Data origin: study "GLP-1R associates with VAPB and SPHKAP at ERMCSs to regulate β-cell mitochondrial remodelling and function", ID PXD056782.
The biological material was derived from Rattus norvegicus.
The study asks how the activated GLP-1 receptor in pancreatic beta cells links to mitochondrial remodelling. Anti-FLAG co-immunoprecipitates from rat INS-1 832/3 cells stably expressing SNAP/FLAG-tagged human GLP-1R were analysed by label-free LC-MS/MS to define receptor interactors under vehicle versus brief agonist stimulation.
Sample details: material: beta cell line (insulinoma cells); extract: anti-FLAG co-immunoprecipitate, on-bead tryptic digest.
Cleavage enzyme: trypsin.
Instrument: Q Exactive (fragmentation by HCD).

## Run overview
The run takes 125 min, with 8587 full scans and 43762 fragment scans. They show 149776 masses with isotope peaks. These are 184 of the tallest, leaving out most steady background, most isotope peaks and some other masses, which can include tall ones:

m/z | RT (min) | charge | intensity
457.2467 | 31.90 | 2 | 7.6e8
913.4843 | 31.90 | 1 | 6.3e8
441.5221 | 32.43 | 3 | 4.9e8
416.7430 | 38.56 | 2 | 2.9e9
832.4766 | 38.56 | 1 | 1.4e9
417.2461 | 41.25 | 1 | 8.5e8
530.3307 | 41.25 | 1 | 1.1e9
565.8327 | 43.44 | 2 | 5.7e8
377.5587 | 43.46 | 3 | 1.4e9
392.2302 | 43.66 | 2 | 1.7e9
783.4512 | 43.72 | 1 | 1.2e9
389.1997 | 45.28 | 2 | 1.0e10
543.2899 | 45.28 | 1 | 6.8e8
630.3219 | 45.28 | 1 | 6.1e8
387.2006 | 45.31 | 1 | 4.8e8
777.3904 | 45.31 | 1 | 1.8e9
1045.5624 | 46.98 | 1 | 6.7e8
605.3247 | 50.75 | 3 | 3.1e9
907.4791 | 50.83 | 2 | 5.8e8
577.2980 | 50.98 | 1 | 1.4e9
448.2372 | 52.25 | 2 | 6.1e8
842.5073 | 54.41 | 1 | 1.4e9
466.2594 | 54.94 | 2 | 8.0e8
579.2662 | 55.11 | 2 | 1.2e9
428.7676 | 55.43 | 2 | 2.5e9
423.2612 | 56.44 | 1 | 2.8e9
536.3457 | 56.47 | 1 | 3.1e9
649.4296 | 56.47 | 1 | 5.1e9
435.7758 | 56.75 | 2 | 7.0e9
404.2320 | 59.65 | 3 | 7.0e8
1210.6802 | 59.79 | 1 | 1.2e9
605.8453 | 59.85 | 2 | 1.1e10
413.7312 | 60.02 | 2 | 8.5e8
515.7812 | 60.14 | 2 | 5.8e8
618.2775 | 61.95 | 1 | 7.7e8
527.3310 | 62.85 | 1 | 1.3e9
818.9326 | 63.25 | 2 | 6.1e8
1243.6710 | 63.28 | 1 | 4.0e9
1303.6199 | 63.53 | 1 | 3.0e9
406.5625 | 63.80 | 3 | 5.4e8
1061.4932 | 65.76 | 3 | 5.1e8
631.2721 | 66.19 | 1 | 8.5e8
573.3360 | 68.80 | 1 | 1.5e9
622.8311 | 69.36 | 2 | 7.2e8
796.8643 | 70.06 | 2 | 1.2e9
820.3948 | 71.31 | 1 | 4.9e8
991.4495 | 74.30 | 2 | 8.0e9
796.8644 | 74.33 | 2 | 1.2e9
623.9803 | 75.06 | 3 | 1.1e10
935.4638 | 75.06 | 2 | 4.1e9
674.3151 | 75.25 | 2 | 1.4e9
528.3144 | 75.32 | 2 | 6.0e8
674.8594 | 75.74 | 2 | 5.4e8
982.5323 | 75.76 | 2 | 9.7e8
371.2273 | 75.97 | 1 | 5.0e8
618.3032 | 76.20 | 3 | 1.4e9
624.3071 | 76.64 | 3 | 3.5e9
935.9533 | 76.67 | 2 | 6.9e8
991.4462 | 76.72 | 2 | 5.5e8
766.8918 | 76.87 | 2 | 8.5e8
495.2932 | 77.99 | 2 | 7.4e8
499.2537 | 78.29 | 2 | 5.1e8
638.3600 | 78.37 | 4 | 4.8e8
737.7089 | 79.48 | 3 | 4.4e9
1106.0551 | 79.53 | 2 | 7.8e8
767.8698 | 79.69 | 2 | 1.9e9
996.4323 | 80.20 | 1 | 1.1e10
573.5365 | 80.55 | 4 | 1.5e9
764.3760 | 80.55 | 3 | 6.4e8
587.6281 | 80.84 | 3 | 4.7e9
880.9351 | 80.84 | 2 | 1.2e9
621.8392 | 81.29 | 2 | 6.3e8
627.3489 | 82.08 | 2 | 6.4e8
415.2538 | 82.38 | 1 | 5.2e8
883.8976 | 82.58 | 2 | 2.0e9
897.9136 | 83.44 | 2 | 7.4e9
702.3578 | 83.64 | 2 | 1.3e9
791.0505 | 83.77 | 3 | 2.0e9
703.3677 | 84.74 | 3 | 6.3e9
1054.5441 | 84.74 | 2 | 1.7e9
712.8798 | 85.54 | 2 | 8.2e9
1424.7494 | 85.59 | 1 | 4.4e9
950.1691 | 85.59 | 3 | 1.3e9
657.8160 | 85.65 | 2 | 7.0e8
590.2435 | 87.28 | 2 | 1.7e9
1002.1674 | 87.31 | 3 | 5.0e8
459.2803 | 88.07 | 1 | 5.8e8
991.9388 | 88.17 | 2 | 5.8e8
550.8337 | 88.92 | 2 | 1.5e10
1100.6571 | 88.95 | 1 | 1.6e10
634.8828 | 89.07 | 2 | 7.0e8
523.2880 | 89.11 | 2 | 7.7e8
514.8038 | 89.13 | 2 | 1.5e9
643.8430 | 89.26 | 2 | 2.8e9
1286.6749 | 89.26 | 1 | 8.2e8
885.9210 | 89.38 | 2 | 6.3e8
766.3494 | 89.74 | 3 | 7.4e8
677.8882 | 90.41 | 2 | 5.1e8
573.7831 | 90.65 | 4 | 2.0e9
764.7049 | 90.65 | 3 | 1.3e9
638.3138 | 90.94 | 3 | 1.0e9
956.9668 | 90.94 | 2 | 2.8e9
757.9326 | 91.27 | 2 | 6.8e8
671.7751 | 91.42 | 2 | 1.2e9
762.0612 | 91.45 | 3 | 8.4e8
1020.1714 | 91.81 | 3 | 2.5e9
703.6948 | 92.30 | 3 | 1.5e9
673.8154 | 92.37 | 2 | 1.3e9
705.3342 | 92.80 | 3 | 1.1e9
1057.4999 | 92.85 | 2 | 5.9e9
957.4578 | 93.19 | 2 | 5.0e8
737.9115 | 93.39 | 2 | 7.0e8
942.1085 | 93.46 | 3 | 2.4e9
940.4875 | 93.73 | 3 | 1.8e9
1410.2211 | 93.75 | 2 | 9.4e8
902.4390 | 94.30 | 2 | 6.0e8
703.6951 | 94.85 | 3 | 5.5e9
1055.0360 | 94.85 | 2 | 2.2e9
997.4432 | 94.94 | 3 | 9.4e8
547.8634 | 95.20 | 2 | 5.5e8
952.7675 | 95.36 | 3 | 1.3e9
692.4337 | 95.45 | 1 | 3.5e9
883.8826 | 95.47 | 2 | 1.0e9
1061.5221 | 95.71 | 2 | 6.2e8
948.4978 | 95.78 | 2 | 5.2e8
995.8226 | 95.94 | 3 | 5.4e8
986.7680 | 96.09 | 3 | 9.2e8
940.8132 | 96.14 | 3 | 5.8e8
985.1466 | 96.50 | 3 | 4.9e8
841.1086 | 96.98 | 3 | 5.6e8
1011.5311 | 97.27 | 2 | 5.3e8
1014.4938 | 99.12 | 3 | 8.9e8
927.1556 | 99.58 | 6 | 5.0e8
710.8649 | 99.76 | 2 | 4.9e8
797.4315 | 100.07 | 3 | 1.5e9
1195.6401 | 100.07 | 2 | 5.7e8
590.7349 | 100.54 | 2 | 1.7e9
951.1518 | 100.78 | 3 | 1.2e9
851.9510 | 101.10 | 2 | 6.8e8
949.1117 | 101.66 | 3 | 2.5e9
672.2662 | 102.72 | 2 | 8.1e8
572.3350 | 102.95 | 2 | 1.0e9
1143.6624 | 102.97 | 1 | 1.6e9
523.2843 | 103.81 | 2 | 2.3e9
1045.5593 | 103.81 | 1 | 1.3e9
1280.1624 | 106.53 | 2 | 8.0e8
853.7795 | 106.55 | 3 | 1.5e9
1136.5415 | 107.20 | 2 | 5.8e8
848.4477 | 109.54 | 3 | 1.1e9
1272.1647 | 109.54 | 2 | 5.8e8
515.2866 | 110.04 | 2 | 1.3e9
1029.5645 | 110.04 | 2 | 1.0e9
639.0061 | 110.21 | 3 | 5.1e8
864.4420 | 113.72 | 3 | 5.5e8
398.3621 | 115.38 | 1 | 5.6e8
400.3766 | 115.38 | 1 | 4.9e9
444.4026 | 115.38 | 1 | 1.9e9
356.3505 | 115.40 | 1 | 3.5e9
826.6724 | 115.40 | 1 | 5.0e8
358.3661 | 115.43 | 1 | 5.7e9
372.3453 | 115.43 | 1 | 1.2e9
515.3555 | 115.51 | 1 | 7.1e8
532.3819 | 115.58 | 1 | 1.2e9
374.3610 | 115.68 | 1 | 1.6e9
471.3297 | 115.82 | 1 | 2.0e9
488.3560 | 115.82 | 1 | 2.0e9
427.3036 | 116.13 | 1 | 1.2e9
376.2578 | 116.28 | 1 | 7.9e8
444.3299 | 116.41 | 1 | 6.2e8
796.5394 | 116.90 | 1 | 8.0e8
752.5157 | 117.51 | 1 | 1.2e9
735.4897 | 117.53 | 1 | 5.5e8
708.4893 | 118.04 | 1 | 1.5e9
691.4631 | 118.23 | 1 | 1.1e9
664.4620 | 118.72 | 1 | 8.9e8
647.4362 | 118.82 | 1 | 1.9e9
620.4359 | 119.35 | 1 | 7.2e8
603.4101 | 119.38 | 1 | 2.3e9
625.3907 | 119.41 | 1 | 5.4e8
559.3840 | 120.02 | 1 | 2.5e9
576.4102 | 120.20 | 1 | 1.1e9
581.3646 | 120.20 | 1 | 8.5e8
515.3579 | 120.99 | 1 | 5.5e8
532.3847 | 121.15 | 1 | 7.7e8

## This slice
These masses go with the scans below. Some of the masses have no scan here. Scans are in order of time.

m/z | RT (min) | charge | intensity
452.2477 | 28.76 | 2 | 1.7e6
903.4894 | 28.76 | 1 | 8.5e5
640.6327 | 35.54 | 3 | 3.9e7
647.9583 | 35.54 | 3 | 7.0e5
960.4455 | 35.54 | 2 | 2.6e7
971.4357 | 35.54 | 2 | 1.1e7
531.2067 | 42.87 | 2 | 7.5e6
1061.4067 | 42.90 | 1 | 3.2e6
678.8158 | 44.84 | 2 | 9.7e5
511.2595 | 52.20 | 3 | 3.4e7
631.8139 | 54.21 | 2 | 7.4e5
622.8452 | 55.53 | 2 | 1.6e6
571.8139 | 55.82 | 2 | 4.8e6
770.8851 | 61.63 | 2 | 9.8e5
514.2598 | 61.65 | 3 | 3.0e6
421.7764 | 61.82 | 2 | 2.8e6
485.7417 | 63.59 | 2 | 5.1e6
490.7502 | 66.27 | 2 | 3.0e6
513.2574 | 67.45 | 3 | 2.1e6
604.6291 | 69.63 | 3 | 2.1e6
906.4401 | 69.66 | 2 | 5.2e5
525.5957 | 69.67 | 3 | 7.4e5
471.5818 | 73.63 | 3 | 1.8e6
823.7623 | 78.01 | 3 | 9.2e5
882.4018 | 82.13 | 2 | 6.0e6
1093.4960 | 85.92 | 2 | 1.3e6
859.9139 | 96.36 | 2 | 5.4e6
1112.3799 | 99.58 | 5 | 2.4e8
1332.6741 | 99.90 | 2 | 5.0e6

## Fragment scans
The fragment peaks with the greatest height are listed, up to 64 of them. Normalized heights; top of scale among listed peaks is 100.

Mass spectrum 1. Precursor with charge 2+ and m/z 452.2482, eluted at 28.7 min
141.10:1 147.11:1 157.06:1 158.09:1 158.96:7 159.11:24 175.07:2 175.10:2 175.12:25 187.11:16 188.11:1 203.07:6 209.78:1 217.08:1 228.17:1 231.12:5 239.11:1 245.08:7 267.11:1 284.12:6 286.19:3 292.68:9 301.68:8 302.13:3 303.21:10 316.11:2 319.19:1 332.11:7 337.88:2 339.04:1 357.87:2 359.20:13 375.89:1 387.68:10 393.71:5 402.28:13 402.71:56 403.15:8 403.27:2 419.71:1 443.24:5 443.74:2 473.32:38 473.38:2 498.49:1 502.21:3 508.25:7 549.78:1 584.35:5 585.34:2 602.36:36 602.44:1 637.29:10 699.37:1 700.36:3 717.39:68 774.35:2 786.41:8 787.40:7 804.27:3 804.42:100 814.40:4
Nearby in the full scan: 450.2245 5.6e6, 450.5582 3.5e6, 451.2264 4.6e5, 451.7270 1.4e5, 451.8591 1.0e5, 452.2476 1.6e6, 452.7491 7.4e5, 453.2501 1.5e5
Sequences that fit: {"VSDEAVKR": "firm, 99%"}
Identified fragments: 175.12 y1 | 303.21 y2 | 402.28 y3 | 473.32 y4 | 602.36 y5 | 301.68 y5++ | 717.39 y6 | 359.20 y6++ | 804.42 y7 | 402.71 y7++ | 187.11 b2 | 302.13 b3 | 502.21 b5 | 158.09 y1-NH3 | 286.19 y2-NH3 | 584.35 y5-H2O | 292.68 y5-H2O++ | 699.37 y6-H2O | 700.36 y6-NH3 | 786.41 y7-H2O | 787.40 y7-NH3 | 393.71 y7-H2O++ | 284.12 b3-H2O | 159.11 a2 | 443.24 precursor-H2O++ | 443.74 precursor-NH3++ | 175.07 internal SD-CO | 203.07 internal SD | 217.08 internal DE-CO | 245.08 internal DE | 316.11 internal DEA | 332.11 internal SDE | 403.15 internal SDEA

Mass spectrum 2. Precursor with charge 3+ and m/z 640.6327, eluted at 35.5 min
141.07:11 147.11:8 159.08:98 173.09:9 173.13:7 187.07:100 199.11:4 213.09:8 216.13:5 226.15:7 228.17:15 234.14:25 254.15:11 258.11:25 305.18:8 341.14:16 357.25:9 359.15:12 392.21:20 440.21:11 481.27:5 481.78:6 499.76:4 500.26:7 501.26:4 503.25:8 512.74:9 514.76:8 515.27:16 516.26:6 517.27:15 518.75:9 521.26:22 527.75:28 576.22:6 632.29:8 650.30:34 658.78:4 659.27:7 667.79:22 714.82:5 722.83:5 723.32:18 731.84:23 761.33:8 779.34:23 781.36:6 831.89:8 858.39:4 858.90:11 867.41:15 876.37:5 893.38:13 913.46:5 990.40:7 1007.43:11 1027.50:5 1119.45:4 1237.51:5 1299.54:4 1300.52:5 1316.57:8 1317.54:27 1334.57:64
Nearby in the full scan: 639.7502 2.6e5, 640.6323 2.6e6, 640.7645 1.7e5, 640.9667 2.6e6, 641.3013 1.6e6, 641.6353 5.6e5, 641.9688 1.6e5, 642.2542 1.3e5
Sequences that fit: {"DAATVKPTENNEEESASK": "firm, 99%"}
Identified fragments: 147.11 y1 | 234.14 y2 | 305.18 y3 | 392.21 y4 | 521.26 y5 | 650.30 y6 | 779.34 y7 | 893.38 y8 | 1007.43 y9 | 1237.51 y11 | 1334.57 y12 | 667.79 y12++ | 731.84 y13++ | 831.89 y15++ | 867.41 y16++ | 187.07 b2 | 258.11 b3 | 359.15 b4 | 913.46 b9 | 1027.50 b10 | 216.13 y2-H2O | 503.25 y5-H2O | 632.29 y6-H2O | 761.33 y7-H2O | 990.40 y9-NH3 | 1119.45 y10-NH3 | 1316.57 y12-H2O | 1317.54 y12-NH3 | 658.78 y12-H2O++ | 659.27 y12-NH3++ | 722.83 y13-H2O++ | 723.32 y13-NH3++ | 858.90 y16-NH3++ | 341.14 b4-H2O | 440.21 b5-H2O | 159.08 a2 | 173.09 internal AT | 199.11 internal PT | 226.15 internal KP | 228.17 internal VK

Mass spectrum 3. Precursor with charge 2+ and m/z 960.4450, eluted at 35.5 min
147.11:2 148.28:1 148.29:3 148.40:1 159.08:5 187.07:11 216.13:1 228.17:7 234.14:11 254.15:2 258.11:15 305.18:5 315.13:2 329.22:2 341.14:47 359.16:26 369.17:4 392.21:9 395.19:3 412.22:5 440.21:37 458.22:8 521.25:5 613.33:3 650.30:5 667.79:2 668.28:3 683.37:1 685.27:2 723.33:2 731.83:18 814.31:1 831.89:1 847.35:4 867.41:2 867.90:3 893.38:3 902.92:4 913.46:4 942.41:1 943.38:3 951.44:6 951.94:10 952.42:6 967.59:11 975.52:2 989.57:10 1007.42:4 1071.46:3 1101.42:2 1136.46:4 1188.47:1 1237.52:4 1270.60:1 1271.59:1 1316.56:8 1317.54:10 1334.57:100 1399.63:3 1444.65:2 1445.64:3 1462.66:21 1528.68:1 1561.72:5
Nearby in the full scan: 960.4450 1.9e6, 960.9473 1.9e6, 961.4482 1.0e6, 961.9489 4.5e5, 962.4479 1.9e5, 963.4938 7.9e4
The same neutral mass as scan 2, in a different charge state and at about the same time. Shared peaks include scan 2's y8, y9, y11, y12, y12++, y13++, y15++ and y16++.
Sequences that fit: {"DAATVKPTENNEEESASK": "firm, 99%"}
Identified fragments: 147.11 y1 | 234.14 y2 | 305.18 y3 | 392.21 y4 | 521.25 y5 | 650.30 y6 | 893.38 y8 | 1007.42 y9 | 1136.46 y10 | 1237.52 y11 | 1334.57 y12 | 667.79 y12++ | 1462.66 y13 | 731.83 y13++ | 1561.72 y14 | 831.89 y15++ | 867.41 y16++ | 902.92 y17++ | 187.07 b2 | 258.11 b3 | 359.16 b4 | 458.22 b5 | 683.37 b7 | 913.46 b9 | 1270.60 b12 | 1399.63 b13 | 1528.68 b14 | 216.13 y2-H2O | 1316.56 y12-H2O | 1317.54 y12-NH3 | 1444.65 y13-H2O | 1445.64 y13-NH3 | 723.33 y13-NH3++ | 341.14 b4-H2O | 440.21 b5-H2O | 159.08 a2 | 951.44 precursor-H2O++ | 951.94 precursor-NH3++ | 228.17 internal VK | 329.22 internal TVK

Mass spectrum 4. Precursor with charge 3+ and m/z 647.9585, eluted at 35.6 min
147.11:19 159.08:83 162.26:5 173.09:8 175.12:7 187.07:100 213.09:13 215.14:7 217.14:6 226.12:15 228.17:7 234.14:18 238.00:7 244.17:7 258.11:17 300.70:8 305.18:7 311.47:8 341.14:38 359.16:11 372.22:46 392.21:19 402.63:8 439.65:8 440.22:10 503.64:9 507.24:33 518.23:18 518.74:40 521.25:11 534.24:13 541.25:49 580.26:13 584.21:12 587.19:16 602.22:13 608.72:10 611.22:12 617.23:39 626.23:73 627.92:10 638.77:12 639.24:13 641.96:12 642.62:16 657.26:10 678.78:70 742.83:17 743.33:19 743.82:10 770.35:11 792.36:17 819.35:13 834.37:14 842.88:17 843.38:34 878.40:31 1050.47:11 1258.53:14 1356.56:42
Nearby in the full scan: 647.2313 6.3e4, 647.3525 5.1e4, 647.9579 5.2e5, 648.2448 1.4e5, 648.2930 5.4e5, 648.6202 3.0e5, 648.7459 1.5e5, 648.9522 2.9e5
Relative to scan 2, the neutral mass is about 21.98 Da heavier. Recurring here: that scan's b2, b3, b4, y1, y2, y3, y4 and y5. Shifted by that mass, divided by the ion's charge: that scan's y12 to 1356.56, y12++ to 678.78, y13++ to 742.83, y15++ to 842.88, y16++ to 878.40.
Sequences that fit: {"DAATVKPTENNEEESASK with a sodium ion in place of a proton (+21.982 Da); the site is not settled": "good, 90%"}
Identified fragments: 147.11 y1 | 234.14 y2 | 305.18 y3 | 392.21 y4 | 521.25 y5 | 1356.56 y12 | 678.78 y12++ | 742.83 y13++ | 792.36 y14++ | 842.88 y15++ | 878.40 y16++ | 187.07 b2 | 258.11 b3 | 359.16 b4 | 819.35 b15++ | 834.37 y15-NH3++ | 341.14 b4-H2O | 440.22 b5-H2O | 159.08 a2 | 641.96 precursor-H2O+++ | 173.09 internal AT | 228.17 internal VK | 743.33 y13++ isotope

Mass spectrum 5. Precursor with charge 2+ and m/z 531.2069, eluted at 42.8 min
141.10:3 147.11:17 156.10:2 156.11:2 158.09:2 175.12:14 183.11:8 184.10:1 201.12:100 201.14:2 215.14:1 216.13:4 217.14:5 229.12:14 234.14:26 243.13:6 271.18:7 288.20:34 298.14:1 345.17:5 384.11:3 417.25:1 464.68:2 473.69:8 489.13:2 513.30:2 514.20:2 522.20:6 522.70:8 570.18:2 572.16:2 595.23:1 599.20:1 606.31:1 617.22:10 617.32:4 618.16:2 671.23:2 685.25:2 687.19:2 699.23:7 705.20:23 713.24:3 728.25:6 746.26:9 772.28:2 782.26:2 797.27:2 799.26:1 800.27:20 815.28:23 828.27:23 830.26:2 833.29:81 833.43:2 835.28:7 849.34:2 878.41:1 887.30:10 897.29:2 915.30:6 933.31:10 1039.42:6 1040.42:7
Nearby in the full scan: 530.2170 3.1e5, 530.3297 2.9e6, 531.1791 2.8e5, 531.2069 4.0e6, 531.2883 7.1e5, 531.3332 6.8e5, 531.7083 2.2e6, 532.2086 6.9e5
Sequences that fit: {"DLSECEESK with a sodium ion in place of a proton (+21.982 Da); the site is not settled": "good, 90%"}
Identified fragments: 147.11 y1 | 234.14 y2 | 595.23 y5 | 746.26 y6 | 833.29 y7 | 473.69 y8++ | 229.12 b2 | 570.18 b5 | 699.23 b6 | 828.27 b7 | 915.30 b8 | 216.13 y2-H2O | 345.17 y3-H2O | 728.25 y6-H2O | 815.28 y7-H2O | 464.68 y8-H2O++ | 298.14 b3-H2O | 897.29 b8-H2O | 201.12 a2 | 671.23 a6 | 800.27 a7 | 887.30 a8 | 522.20 precursor-H2O++

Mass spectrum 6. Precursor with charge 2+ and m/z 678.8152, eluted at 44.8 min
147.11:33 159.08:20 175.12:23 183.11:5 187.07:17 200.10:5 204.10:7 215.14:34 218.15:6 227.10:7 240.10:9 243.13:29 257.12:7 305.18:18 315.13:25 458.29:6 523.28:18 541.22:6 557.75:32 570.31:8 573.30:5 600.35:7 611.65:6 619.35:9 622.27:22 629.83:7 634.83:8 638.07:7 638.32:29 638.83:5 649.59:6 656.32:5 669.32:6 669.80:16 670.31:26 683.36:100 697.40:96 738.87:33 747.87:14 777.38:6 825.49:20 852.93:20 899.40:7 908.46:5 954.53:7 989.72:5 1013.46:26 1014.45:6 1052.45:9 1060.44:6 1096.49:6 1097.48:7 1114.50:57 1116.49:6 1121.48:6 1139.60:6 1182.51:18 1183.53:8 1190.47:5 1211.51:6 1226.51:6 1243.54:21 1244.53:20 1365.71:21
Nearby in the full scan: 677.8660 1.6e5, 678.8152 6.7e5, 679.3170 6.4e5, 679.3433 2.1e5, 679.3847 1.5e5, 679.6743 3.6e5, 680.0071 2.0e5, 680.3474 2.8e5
Sequences that fit: {"IETNENSLESAK with a sodium ion in place of a proton (+21.982 Da); the site is not settled": "good, 90%"}
Identified fragments: 147.11 y1 | 218.15 y2 | 305.18 y3 | 656.32 y6 | 899.40 y8 | 1013.46 y9 | 1114.50 y10 | 557.75 y10++ | 1243.54 y11 | 622.27 y11++ | 243.13 b2 | 1052.45 b9 | 638.32 y6-H2O | 1096.49 y10-H2O | 1097.48 y10-NH3 | 1226.51 y11-NH3 | 1121.48 b10-H2O | 215.14 a2 | 669.80 precursor-H2O++

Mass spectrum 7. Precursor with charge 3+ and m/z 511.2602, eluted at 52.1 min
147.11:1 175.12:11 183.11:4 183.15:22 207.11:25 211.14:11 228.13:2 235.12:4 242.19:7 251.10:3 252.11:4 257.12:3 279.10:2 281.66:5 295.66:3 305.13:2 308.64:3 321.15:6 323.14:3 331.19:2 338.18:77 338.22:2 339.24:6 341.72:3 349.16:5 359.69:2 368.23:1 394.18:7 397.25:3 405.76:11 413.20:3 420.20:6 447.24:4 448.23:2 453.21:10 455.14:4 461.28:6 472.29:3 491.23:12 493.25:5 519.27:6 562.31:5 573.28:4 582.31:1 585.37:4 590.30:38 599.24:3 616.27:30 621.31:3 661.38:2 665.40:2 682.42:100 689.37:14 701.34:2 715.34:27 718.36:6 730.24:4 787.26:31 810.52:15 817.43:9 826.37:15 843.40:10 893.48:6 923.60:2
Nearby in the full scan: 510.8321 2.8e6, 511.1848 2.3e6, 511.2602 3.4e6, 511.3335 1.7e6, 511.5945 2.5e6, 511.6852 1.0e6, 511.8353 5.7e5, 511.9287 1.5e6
Sequences that fit: {"VPHNAAVQVYDYR": "firm, 99%"}
Identified fragments: 175.12 y1 | 338.18 y2 | 453.21 y3 | 616.27 y4 | 308.64 y4++ | 715.34 y5 | 843.40 y6 | 448.23 b4 | 519.27 b5 | 590.30 b6 | 295.66 b6++ | 689.37 b7 | 817.43 b8 | 321.15 y2-NH3 | 599.24 y4-NH3 | 826.37 y6-NH3 | 413.20 y6-H2O++ | 573.28 b6-NH3 | 562.31 a6 | 661.38 a7 | 228.13 internal VQ | 235.12 internal PH | 251.10 internal YD-CO | 252.11 internal HN | 257.12 internal NAA | 279.10 internal YD | 323.14 internal HNA | 349.16 internal PHN | 394.18 internal HNAA | 420.20 internal PHNA | 491.23 internal PHNAA

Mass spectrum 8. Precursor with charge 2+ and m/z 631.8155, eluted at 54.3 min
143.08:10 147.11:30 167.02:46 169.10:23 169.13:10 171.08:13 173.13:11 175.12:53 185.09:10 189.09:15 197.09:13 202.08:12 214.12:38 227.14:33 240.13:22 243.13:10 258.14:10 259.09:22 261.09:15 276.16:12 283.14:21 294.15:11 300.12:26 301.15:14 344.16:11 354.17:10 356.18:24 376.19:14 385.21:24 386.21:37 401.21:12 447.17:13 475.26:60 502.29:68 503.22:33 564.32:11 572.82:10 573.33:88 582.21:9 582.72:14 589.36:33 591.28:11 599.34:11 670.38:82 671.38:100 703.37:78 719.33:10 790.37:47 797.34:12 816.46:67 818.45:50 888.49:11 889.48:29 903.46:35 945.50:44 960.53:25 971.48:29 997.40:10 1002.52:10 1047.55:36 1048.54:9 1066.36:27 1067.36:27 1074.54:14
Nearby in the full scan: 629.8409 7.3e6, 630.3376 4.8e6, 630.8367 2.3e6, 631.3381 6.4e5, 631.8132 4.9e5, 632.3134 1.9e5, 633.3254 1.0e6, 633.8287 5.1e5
Sequences that fit: {"STEELEVVNSR": "firm, 99%"}
Identified fragments: 175.12 y1 | 376.19 y3 | 475.26 y4 | 703.37 y6 | 816.46 y7 | 945.50 y8 | 1074.54 y9 | 189.09 b2 | 447.17 b4 | 171.08 b2-H2O | 300.12 b3-H2O | 283.14 internal VNS-H2O | 301.15 internal VNS

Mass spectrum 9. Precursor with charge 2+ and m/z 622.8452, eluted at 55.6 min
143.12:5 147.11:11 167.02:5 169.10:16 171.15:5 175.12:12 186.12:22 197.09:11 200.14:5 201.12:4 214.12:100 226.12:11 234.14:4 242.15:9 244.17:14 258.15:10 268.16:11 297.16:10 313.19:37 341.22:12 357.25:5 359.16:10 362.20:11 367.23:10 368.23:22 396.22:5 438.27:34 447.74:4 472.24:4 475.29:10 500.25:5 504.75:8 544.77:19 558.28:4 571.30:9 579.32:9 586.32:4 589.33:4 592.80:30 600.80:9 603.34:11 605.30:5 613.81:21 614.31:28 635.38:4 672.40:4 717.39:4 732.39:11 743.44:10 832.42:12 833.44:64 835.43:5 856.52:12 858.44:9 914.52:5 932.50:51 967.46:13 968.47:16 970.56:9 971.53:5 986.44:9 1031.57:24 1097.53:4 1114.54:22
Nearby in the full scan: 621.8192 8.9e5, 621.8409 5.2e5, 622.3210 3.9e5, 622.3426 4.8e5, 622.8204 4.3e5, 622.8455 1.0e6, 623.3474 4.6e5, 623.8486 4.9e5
Sequences that fit: {"VNVVTEQLQSK": "firm, 99%"}
Identified fragments: 147.11 y1 | 234.14 y2 | 362.20 y3 | 475.29 y4 | 603.34 y5 | 732.39 y6 | 833.44 y7 | 932.50 y8 | 1031.57 y9 | 214.12 b2 | 313.19 b3 | 586.32 y5-NH3 | 197.09 b2-NH3 | 186.12 a2 | 201.12 internal VT | 242.15 internal QL | 359.16 internal TEQ | 472.24 internal TEQL

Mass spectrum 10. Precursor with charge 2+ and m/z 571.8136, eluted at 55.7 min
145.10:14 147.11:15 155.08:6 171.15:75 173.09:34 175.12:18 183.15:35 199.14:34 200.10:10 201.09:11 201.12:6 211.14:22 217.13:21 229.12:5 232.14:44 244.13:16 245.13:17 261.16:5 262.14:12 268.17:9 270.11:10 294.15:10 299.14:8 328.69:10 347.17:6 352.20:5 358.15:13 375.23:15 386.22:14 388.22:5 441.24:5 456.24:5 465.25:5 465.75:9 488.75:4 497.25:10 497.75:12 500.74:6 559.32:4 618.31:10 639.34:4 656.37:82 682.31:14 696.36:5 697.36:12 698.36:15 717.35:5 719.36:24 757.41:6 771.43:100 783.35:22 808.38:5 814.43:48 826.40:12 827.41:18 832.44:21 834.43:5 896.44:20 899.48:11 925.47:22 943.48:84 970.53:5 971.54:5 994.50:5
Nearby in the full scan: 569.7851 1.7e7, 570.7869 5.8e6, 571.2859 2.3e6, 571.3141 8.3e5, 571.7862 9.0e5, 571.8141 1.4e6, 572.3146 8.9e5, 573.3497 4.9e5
Sequences that fit: {"VVEGTPLVDGR picked at isotope +1": "good, 90%"}
Identified fragments: 175.12 y1 | 232.14 y2 | 347.17 y3 | 559.32 y5 | 656.37 y6 | 328.69 y6++ | 757.41 y7 | 814.43 y8 | 943.48 y9 | 199.14 b2 | 639.34 y6-NH3 | 925.47 y9-H2O | 171.15 a2
Looks chimeric with: TAAQPALDISR [z=2] - 173.09 b2 | 244.13 b3 | 375.23 y3 | 771.43 y7 | 970.53 y9

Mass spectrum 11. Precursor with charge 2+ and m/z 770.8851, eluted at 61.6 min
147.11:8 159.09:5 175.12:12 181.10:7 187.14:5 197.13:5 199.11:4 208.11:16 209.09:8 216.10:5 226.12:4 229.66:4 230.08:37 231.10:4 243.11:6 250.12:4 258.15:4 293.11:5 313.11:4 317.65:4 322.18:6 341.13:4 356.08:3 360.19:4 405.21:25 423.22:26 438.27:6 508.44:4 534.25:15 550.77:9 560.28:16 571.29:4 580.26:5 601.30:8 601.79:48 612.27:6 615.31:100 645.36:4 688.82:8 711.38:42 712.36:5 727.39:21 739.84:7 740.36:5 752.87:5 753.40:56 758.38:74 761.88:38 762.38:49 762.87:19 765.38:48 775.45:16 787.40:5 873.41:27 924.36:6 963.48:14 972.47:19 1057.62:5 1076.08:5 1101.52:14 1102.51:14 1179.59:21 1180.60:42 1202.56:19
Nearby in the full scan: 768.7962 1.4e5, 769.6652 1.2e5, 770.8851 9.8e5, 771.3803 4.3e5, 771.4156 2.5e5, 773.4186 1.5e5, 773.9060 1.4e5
Sequences that fit: {"QPITEVDPTHFEK": "firm, 99%"}
Identified fragments: 147.11 y1 | 423.22 y3 | 560.28 y4 | 758.38 y6 | 873.41 y7 | 972.47 y8 | 1101.52 y9 | 1202.56 y10 | 601.79 y10++ | 226.12 b2 | 258.15 y2-H2O | 405.21 y3-H2O | 740.36 y6-H2O | 208.11 b2-H2O | 209.09 b2-NH3 | 322.18 b3-NH3 | 765.38 b7-H2O | 963.48 b9-H2O | 550.77 b10-H2O++ | 688.82 b12-H2O++ | 761.88 precursor-H2O++ | 762.38 precursor-NH3++ | 181.10 internal PT-H2O | 199.11 internal PT | 231.10 internal TE | 612.27 internal PTHFE

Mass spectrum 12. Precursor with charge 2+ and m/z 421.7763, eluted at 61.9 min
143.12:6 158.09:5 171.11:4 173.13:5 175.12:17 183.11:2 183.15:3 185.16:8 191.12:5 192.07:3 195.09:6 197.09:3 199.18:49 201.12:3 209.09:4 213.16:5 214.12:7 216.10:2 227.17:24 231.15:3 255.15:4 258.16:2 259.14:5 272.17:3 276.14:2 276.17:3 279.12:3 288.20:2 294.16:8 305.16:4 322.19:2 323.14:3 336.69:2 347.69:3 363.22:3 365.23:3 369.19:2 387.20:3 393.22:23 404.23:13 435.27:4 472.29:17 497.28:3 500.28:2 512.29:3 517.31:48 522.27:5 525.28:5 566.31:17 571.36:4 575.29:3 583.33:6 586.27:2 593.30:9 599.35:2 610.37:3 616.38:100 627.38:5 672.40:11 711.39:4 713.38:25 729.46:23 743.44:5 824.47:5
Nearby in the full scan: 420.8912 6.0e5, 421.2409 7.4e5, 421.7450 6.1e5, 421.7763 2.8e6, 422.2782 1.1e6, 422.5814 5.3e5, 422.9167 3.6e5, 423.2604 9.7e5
Sequences that fit: {"LLVLQTR": "firm, 99%"}
Identified fragments: 175.12 y1 | 276.17 y2 | 404.23 y3 | 517.31 y4 | 616.38 y5 | 729.46 y6 | 227.17 b2 | 158.09 y1-NH3 | 258.16 y2-H2O | 259.14 y2-NH3 | 387.20 y3-NH3 | 500.28 y4-NH3 | 599.35 y5-NH3 | 199.18 a2 | 185.16 internal LV-CO | 213.16 internal LV

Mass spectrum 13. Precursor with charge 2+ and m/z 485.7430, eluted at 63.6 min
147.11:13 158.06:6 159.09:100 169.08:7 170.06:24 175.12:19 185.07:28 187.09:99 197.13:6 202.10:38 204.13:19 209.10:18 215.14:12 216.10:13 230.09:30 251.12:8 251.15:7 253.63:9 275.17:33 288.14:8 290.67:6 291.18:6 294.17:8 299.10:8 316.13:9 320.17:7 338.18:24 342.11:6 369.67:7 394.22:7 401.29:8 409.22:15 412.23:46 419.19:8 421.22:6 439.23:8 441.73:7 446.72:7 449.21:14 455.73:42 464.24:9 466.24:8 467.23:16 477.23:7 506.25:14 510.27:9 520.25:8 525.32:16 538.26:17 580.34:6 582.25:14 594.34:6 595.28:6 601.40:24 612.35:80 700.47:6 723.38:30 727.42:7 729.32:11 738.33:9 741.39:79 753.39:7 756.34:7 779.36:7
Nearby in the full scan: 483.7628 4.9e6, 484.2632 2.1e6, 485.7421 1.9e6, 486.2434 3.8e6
Sequences that fit: {"(+43.01)-WESLHAGK": "good, 90%"}
Identified fragments: 147.11 y1 | 204.13 y2 | 275.17 y3 | 412.23 y4 | 525.32 y5 | 612.35 y6 | 741.39 y7 | 230.09 b1 | 394.22 y4-H2O | 594.34 y6-H2O | 723.38 y7-H2O | 202.10 a1 | 477.23 precursor-NH3++ | 209.10 internal HA | 251.15 internal LH | 320.17 internal SLH-H2O | 338.18 internal SLH | 409.22 internal SLHA | 467.23 internal ESLH | 159.09 W immonium

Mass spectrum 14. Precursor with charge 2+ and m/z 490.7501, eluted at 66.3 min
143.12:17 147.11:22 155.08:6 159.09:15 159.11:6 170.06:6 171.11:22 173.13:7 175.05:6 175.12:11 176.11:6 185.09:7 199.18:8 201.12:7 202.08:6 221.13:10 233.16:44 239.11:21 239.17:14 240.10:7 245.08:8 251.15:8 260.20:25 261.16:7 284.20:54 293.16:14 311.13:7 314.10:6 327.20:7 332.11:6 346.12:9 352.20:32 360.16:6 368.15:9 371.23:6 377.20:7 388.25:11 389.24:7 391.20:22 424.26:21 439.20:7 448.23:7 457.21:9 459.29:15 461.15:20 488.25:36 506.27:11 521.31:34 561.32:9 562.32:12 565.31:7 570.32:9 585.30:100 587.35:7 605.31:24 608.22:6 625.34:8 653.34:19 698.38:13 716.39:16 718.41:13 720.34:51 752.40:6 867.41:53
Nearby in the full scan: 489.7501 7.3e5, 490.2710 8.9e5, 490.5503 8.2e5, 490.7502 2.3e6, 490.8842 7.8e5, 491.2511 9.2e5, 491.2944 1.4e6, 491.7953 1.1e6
Sequences that fit: {"IFDTDELK": "firm, 99%"}
Identified fragments: 147.11 y1 | 260.20 y2 | 389.24 y3 | 605.31 y5 | 720.34 y6 | 867.41 y7 | 261.16 b2 | 371.23 y3-H2O | 233.16 a2 | 314.10 internal DTD-H2O | 332.11 internal DTD | 346.12 internal TDE | 461.15 internal DTDE

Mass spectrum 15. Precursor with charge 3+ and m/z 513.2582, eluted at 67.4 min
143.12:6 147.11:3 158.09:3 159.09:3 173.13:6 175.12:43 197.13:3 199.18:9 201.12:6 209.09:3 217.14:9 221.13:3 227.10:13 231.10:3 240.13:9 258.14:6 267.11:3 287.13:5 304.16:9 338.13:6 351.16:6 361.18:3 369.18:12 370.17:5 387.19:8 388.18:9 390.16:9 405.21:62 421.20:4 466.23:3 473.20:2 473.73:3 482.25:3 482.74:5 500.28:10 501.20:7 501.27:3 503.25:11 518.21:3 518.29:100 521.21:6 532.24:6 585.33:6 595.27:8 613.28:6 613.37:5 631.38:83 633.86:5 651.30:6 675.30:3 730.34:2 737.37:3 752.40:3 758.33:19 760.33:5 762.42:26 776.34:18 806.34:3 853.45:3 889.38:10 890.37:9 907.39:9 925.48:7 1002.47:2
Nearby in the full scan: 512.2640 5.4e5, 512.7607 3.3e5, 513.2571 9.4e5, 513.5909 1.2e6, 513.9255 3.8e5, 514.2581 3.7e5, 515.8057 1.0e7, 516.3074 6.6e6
Sequences that fit: {"EKEPEYMLLTER": "firm, 99%"}
Identified fragments: 175.12 y1 | 304.16 y2 | 405.21 y3 | 518.29 y4 | 631.38 y5 | 762.42 y6 | 925.48 y7 | 258.14 b2 | 387.19 b3 | 613.28 b5 | 776.34 b6 | 907.39 b7 | 158.09 y1-NH3 | 287.13 y2-NH3 | 388.18 y3-NH3 | 500.28 y4-H2O | 501.27 y4-NH3 | 613.37 y5-H2O | 240.13 b2-H2O | 369.18 b3-H2O | 466.23 b4-H2O | 595.27 b5-H2O | 758.33 b6-H2O | 889.38 b7-H2O | 209.09 internal EP-H2O | 227.10 internal EP | 231.10 internal TE | 390.16 internal PEY | 521.21 internal PEYM

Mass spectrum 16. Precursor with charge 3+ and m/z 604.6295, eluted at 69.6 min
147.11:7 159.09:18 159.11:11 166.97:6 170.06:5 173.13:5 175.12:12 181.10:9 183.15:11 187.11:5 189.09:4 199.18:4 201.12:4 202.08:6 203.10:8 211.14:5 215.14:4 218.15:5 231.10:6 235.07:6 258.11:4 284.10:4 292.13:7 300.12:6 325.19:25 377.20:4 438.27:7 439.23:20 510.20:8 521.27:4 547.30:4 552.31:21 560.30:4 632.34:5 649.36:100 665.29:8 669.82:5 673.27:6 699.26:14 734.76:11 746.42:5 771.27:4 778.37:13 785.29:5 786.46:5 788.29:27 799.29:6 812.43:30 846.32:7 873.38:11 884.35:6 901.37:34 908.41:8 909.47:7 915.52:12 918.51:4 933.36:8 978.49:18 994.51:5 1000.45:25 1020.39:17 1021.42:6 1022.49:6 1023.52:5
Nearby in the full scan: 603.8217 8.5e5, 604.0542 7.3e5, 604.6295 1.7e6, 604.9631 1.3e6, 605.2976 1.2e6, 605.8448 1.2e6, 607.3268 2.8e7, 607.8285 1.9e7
Sequences that fit: {"SNGNHYDIVYPITYR": "firm, 99%"}
Identified fragments: 175.12 y1 | 439.23 y3 | 552.31 y4 | 649.36 y5 | 325.19 y5++ | 812.43 y6 | 202.08 b2 | 510.20 b5 | 673.27 b6 | 788.29 b7 | 901.37 b8 | 1000.45 b9 | 632.34 y5-NH3 | 771.27 b7-NH3 | 884.35 b8-NH3 | 873.38 a8 | 183.15 internal PI-CO | 211.14 internal PI | 215.14 internal IT

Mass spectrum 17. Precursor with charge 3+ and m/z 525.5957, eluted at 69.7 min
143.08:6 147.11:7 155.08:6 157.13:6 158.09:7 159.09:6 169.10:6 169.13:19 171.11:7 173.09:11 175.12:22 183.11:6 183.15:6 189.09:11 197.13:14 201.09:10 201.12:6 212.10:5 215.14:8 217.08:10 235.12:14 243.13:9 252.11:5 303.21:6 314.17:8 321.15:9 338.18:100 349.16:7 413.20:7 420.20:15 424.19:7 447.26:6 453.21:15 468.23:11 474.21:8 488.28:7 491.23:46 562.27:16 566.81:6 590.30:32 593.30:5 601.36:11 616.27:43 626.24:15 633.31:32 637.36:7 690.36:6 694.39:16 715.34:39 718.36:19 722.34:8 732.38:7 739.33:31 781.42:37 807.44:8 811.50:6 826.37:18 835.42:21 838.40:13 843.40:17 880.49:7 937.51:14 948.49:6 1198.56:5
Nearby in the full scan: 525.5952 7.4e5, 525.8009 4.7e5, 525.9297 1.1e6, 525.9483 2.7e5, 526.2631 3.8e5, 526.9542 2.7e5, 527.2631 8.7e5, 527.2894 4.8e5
Relative to scan 7, this peptide measures about 43.01 Da heavier. The peaks in common include scan 7's y1, y2, y3, y4, y5 and y6. Moved by the same mass: that scan's b4 to 491.23, b5 to 562.27, b6 to 633.31, b7 to 732.38.
Sequences that fit: {"(+43.01)-VPHNAAVQVYDYR": "good, 90%"}
Identified fragments: 175.12 y1 | 338.18 y2 | 453.21 y3 | 616.27 y4 | 715.34 y5 | 843.40 y6 | 143.08 b1 | 491.23 b4 | 562.27 b5 | 633.31 b6 | 732.38 b7 | 158.09 y1-NH3 | 321.15 y2-NH3 | 826.37 y6-NH3 | 413.20 y6-H2O++ | 474.21 b4-NH3 | 171.11 internal AV | 235.12 internal PH | 252.11 internal HN | 349.16 internal PHN | 420.20 internal PHNA | 590.30 internal PHNAAV

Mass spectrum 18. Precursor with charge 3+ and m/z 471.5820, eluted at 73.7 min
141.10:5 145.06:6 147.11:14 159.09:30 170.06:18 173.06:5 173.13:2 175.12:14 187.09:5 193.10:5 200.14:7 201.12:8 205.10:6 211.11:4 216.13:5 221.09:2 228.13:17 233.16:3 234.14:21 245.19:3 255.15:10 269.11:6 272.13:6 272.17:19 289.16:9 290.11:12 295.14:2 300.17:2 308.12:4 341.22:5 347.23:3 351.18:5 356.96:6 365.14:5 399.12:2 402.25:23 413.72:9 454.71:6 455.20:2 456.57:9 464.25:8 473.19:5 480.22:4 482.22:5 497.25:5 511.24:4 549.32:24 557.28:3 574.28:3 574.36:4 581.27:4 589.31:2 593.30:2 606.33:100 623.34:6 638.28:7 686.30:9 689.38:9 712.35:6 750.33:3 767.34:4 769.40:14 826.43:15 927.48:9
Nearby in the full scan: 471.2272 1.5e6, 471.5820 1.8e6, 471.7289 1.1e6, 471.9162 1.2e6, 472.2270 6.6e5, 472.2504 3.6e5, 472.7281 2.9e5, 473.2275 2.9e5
Sequences that fit: {"WIWTHDNIISK": "firm, 99%"}
Identified fragments: 147.11 y1 | 234.14 y2 | 347.23 y3 | 574.36 y5 | 689.38 y6 | 826.43 y7 | 413.72 y7++ | 927.48 y8 | 464.25 y8++ | 557.28 y9++ | 300.17 b2 | 216.13 y2-H2O | 272.17 a2 | 341.22 internal NII | 480.22 internal HDNI | 159.09 W immonium

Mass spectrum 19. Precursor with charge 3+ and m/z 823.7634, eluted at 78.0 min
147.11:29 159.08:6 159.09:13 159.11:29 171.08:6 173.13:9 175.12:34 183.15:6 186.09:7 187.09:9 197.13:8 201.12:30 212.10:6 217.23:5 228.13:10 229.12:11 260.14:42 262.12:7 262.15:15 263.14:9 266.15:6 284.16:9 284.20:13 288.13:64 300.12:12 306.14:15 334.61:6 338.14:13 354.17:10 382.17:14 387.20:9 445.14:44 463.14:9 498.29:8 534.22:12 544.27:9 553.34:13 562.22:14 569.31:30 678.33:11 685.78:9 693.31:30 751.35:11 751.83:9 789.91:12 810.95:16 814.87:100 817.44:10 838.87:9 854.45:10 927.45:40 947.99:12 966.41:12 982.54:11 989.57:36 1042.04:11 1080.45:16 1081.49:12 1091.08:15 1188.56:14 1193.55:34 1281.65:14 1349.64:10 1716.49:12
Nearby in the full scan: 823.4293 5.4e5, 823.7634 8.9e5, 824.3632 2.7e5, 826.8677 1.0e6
Sequences that fit: no peptide assigned

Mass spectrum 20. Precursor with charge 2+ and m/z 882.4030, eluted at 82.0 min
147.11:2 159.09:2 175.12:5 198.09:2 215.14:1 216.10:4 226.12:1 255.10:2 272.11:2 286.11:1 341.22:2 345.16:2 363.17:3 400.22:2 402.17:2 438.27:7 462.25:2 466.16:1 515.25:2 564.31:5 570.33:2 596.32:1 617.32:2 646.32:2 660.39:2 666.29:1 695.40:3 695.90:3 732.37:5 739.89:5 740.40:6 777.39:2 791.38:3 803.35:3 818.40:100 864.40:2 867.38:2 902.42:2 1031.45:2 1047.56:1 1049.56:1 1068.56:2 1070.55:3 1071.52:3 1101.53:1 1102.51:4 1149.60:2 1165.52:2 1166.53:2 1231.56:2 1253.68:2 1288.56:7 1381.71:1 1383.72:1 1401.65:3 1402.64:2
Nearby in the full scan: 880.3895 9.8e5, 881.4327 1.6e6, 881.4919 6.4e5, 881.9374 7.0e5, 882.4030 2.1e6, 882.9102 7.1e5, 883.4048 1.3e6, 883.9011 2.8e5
Sequences that fit: {"NTFLGEAEVHMDSWK": "firm, 99%"}
Identified fragments: 147.11 y1 | 666.29 y5 | 803.35 y6 | 902.42 y7 | 1031.45 y8 | 1102.51 y9 | 1231.56 y10 | 1288.56 y11 | 1401.65 y12 | 216.10 b2 | 363.17 b3 | 198.09 b2-H2O | 345.16 b3-H2O | 515.25 b5-H2O | 159.09 W immonium

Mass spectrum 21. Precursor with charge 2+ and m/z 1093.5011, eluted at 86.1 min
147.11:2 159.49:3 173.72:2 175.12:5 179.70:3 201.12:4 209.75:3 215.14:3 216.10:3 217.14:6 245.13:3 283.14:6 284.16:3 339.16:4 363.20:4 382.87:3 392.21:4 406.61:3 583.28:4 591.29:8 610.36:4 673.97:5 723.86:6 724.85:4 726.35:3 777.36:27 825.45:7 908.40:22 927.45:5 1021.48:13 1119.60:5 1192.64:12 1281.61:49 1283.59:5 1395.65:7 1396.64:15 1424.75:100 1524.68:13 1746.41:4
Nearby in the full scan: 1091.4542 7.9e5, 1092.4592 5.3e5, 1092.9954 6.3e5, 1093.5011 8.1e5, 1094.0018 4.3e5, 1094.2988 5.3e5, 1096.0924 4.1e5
Sequences that fit: {"MLNSNTENPYLMWNNSTR picked at isotope +1": "good, 90%"}
Identified fragments: 175.12 y1 | 363.20 y3 | 591.29 y5 | 777.36 y6 | 908.40 y7 | 1021.48 y8 | 1281.61 y10 | 1395.65 y11 | 1524.68 y12 | 245.13 b2 | 217.14 a2 | 216.10 internal NT | 1396.64 y11 isotope

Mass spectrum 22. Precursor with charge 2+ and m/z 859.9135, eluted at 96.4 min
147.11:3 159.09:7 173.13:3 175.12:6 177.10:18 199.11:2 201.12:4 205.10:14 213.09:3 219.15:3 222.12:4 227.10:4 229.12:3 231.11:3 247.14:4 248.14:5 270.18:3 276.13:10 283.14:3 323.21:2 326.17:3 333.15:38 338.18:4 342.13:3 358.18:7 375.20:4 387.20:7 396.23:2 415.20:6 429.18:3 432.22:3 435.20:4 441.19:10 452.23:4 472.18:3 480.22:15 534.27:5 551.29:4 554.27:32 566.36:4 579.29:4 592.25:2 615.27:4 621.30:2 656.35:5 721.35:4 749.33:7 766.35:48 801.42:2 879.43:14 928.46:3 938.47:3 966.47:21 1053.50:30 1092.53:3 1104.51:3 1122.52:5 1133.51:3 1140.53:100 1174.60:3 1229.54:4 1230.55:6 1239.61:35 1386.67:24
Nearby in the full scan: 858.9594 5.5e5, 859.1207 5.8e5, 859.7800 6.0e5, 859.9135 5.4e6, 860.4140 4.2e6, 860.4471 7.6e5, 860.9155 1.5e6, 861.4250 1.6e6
Sequences that fit: {"GFQFVSSSLPDICYR": "firm, 99%"}
Identified fragments: 175.12 y1 | 338.18 y2 | 441.19 y3 | 554.27 y4 | 766.35 y6 | 879.43 y7 | 966.47 y8 | 1053.50 y9 | 1140.53 y10 | 1239.61 y11 | 1386.67 y12 | 205.10 b2 | 333.15 b3 | 480.22 b4 | 579.29 b5 | 749.33 y6-NH3 | 1122.52 y10-H2O | 177.10 a2 | 452.23 a4 | 551.29 a5 | 173.13 internal SL-CO | 201.12 internal SL | 213.09 internal PD | 219.15 internal FV-CO | 229.12 internal DI | 247.14 internal FV | 248.14 internal FQ-CO | 276.13 internal FQ | 326.17 internal LPD | 375.20 internal QFV | 429.18 internal PDIC | 592.25 internal PDICY

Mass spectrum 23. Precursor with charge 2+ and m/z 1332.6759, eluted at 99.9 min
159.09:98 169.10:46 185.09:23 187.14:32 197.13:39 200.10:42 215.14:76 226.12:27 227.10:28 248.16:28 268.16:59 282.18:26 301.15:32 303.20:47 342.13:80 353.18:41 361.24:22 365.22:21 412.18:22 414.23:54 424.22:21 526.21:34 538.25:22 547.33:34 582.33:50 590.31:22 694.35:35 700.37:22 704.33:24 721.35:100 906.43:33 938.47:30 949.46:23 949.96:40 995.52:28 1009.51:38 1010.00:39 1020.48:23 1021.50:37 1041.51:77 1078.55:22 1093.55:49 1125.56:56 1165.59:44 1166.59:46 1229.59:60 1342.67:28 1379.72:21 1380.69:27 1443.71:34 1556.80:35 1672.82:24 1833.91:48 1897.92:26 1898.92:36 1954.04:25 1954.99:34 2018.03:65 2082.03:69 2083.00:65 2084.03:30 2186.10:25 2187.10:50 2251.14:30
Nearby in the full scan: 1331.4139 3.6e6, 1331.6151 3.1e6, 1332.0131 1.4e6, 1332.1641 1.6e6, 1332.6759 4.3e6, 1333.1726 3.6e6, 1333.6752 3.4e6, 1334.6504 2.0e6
Sequences that fit: {"LTAQPAPSPEDLALSM(+15.99)GT(+79.97)IKWLTK": "tentative, 40%", "LTAQPAPSPEDLALS(+79.97)M(+15.99)GTIKWLTK": "speculative, 30%", "something else": "speculative, 30%"}
Identified fragments (first sequence): 248.16 y2 | 361.24 y3 | 547.33 y4 | 1672.82 y14 | 1898.92 y16 | 949.96 y16++ | 2083.00 y18 | 2251.14 y20 | 215.14 b2 | 414.23 b4 | 582.33 b6 | 1009.51 y8-NH3 | 2187.10 y20-CH4SO | 197.13 b2-H2O | 268.16 b3-H2O | 187.14 a2 | 301.15 internal TAQ | 342.13 internal PED | 353.18 internal PAPS | 159.09 W immonium

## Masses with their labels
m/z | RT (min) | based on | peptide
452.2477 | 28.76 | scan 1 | VSDEAVKR
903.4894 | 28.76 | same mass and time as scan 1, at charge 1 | VSDEAVKR
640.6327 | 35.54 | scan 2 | DAATVKPTENNEEESASK
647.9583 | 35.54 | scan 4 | DAATVKPTENNEEESASK plus a sodium ion in place of a proton (+21.982 Da), site not determined
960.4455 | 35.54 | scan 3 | DAATVKPTENNEEESASK
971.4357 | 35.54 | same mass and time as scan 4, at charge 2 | DAATVKPTENNEEESASK, carrying a sodium ion in place of a proton (+21.982 Da) at an undetermined site
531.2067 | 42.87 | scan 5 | DLSECEESK plus a sodium ion in place of a proton (+21.982 Da), site not determined
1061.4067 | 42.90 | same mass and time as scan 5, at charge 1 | DLSECEESK, carrying a sodium ion in place of a proton (+21.982 Da) at an undetermined site
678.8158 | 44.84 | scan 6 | IETNENSLESAK with a sodium ion in place of a proton (+21.982 Da); the site is not settled
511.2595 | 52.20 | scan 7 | VPHNAAVQVYDYR
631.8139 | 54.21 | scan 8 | STEELEVVNSR
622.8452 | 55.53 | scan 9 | VNVVTEQLQSK
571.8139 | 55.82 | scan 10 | VVEGTPLVDGR picked at isotope +1
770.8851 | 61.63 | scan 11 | QPITEVDPTHFEK
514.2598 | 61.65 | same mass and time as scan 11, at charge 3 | QPITEVDPTHFEK
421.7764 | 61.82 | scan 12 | LLVLQTR
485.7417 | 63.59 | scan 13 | (+43.01)-WESLHAGK
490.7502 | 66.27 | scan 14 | IFDTDELK
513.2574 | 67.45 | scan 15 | EKEPEYMLLTER
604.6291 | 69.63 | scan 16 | SNGNHYDIVYPITYR
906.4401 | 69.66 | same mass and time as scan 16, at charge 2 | SNGNHYDIVYPITYR
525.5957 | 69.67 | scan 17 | (+43.01)-VPHNAAVQVYDYR
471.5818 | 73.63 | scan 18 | WIWTHDNIISK
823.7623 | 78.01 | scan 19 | unlabelled
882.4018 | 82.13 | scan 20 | NTFLGEAEVHMDSWK
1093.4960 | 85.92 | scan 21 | MLNSNTENPYLMWNNSTR picked at isotope +1
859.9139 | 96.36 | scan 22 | GFQFVSSSLPDICYR
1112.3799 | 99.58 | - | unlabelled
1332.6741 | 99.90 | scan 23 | LTAQPAPSPEDLALSM(+15.99)GT(+79.97)IKWLTK (only a guess)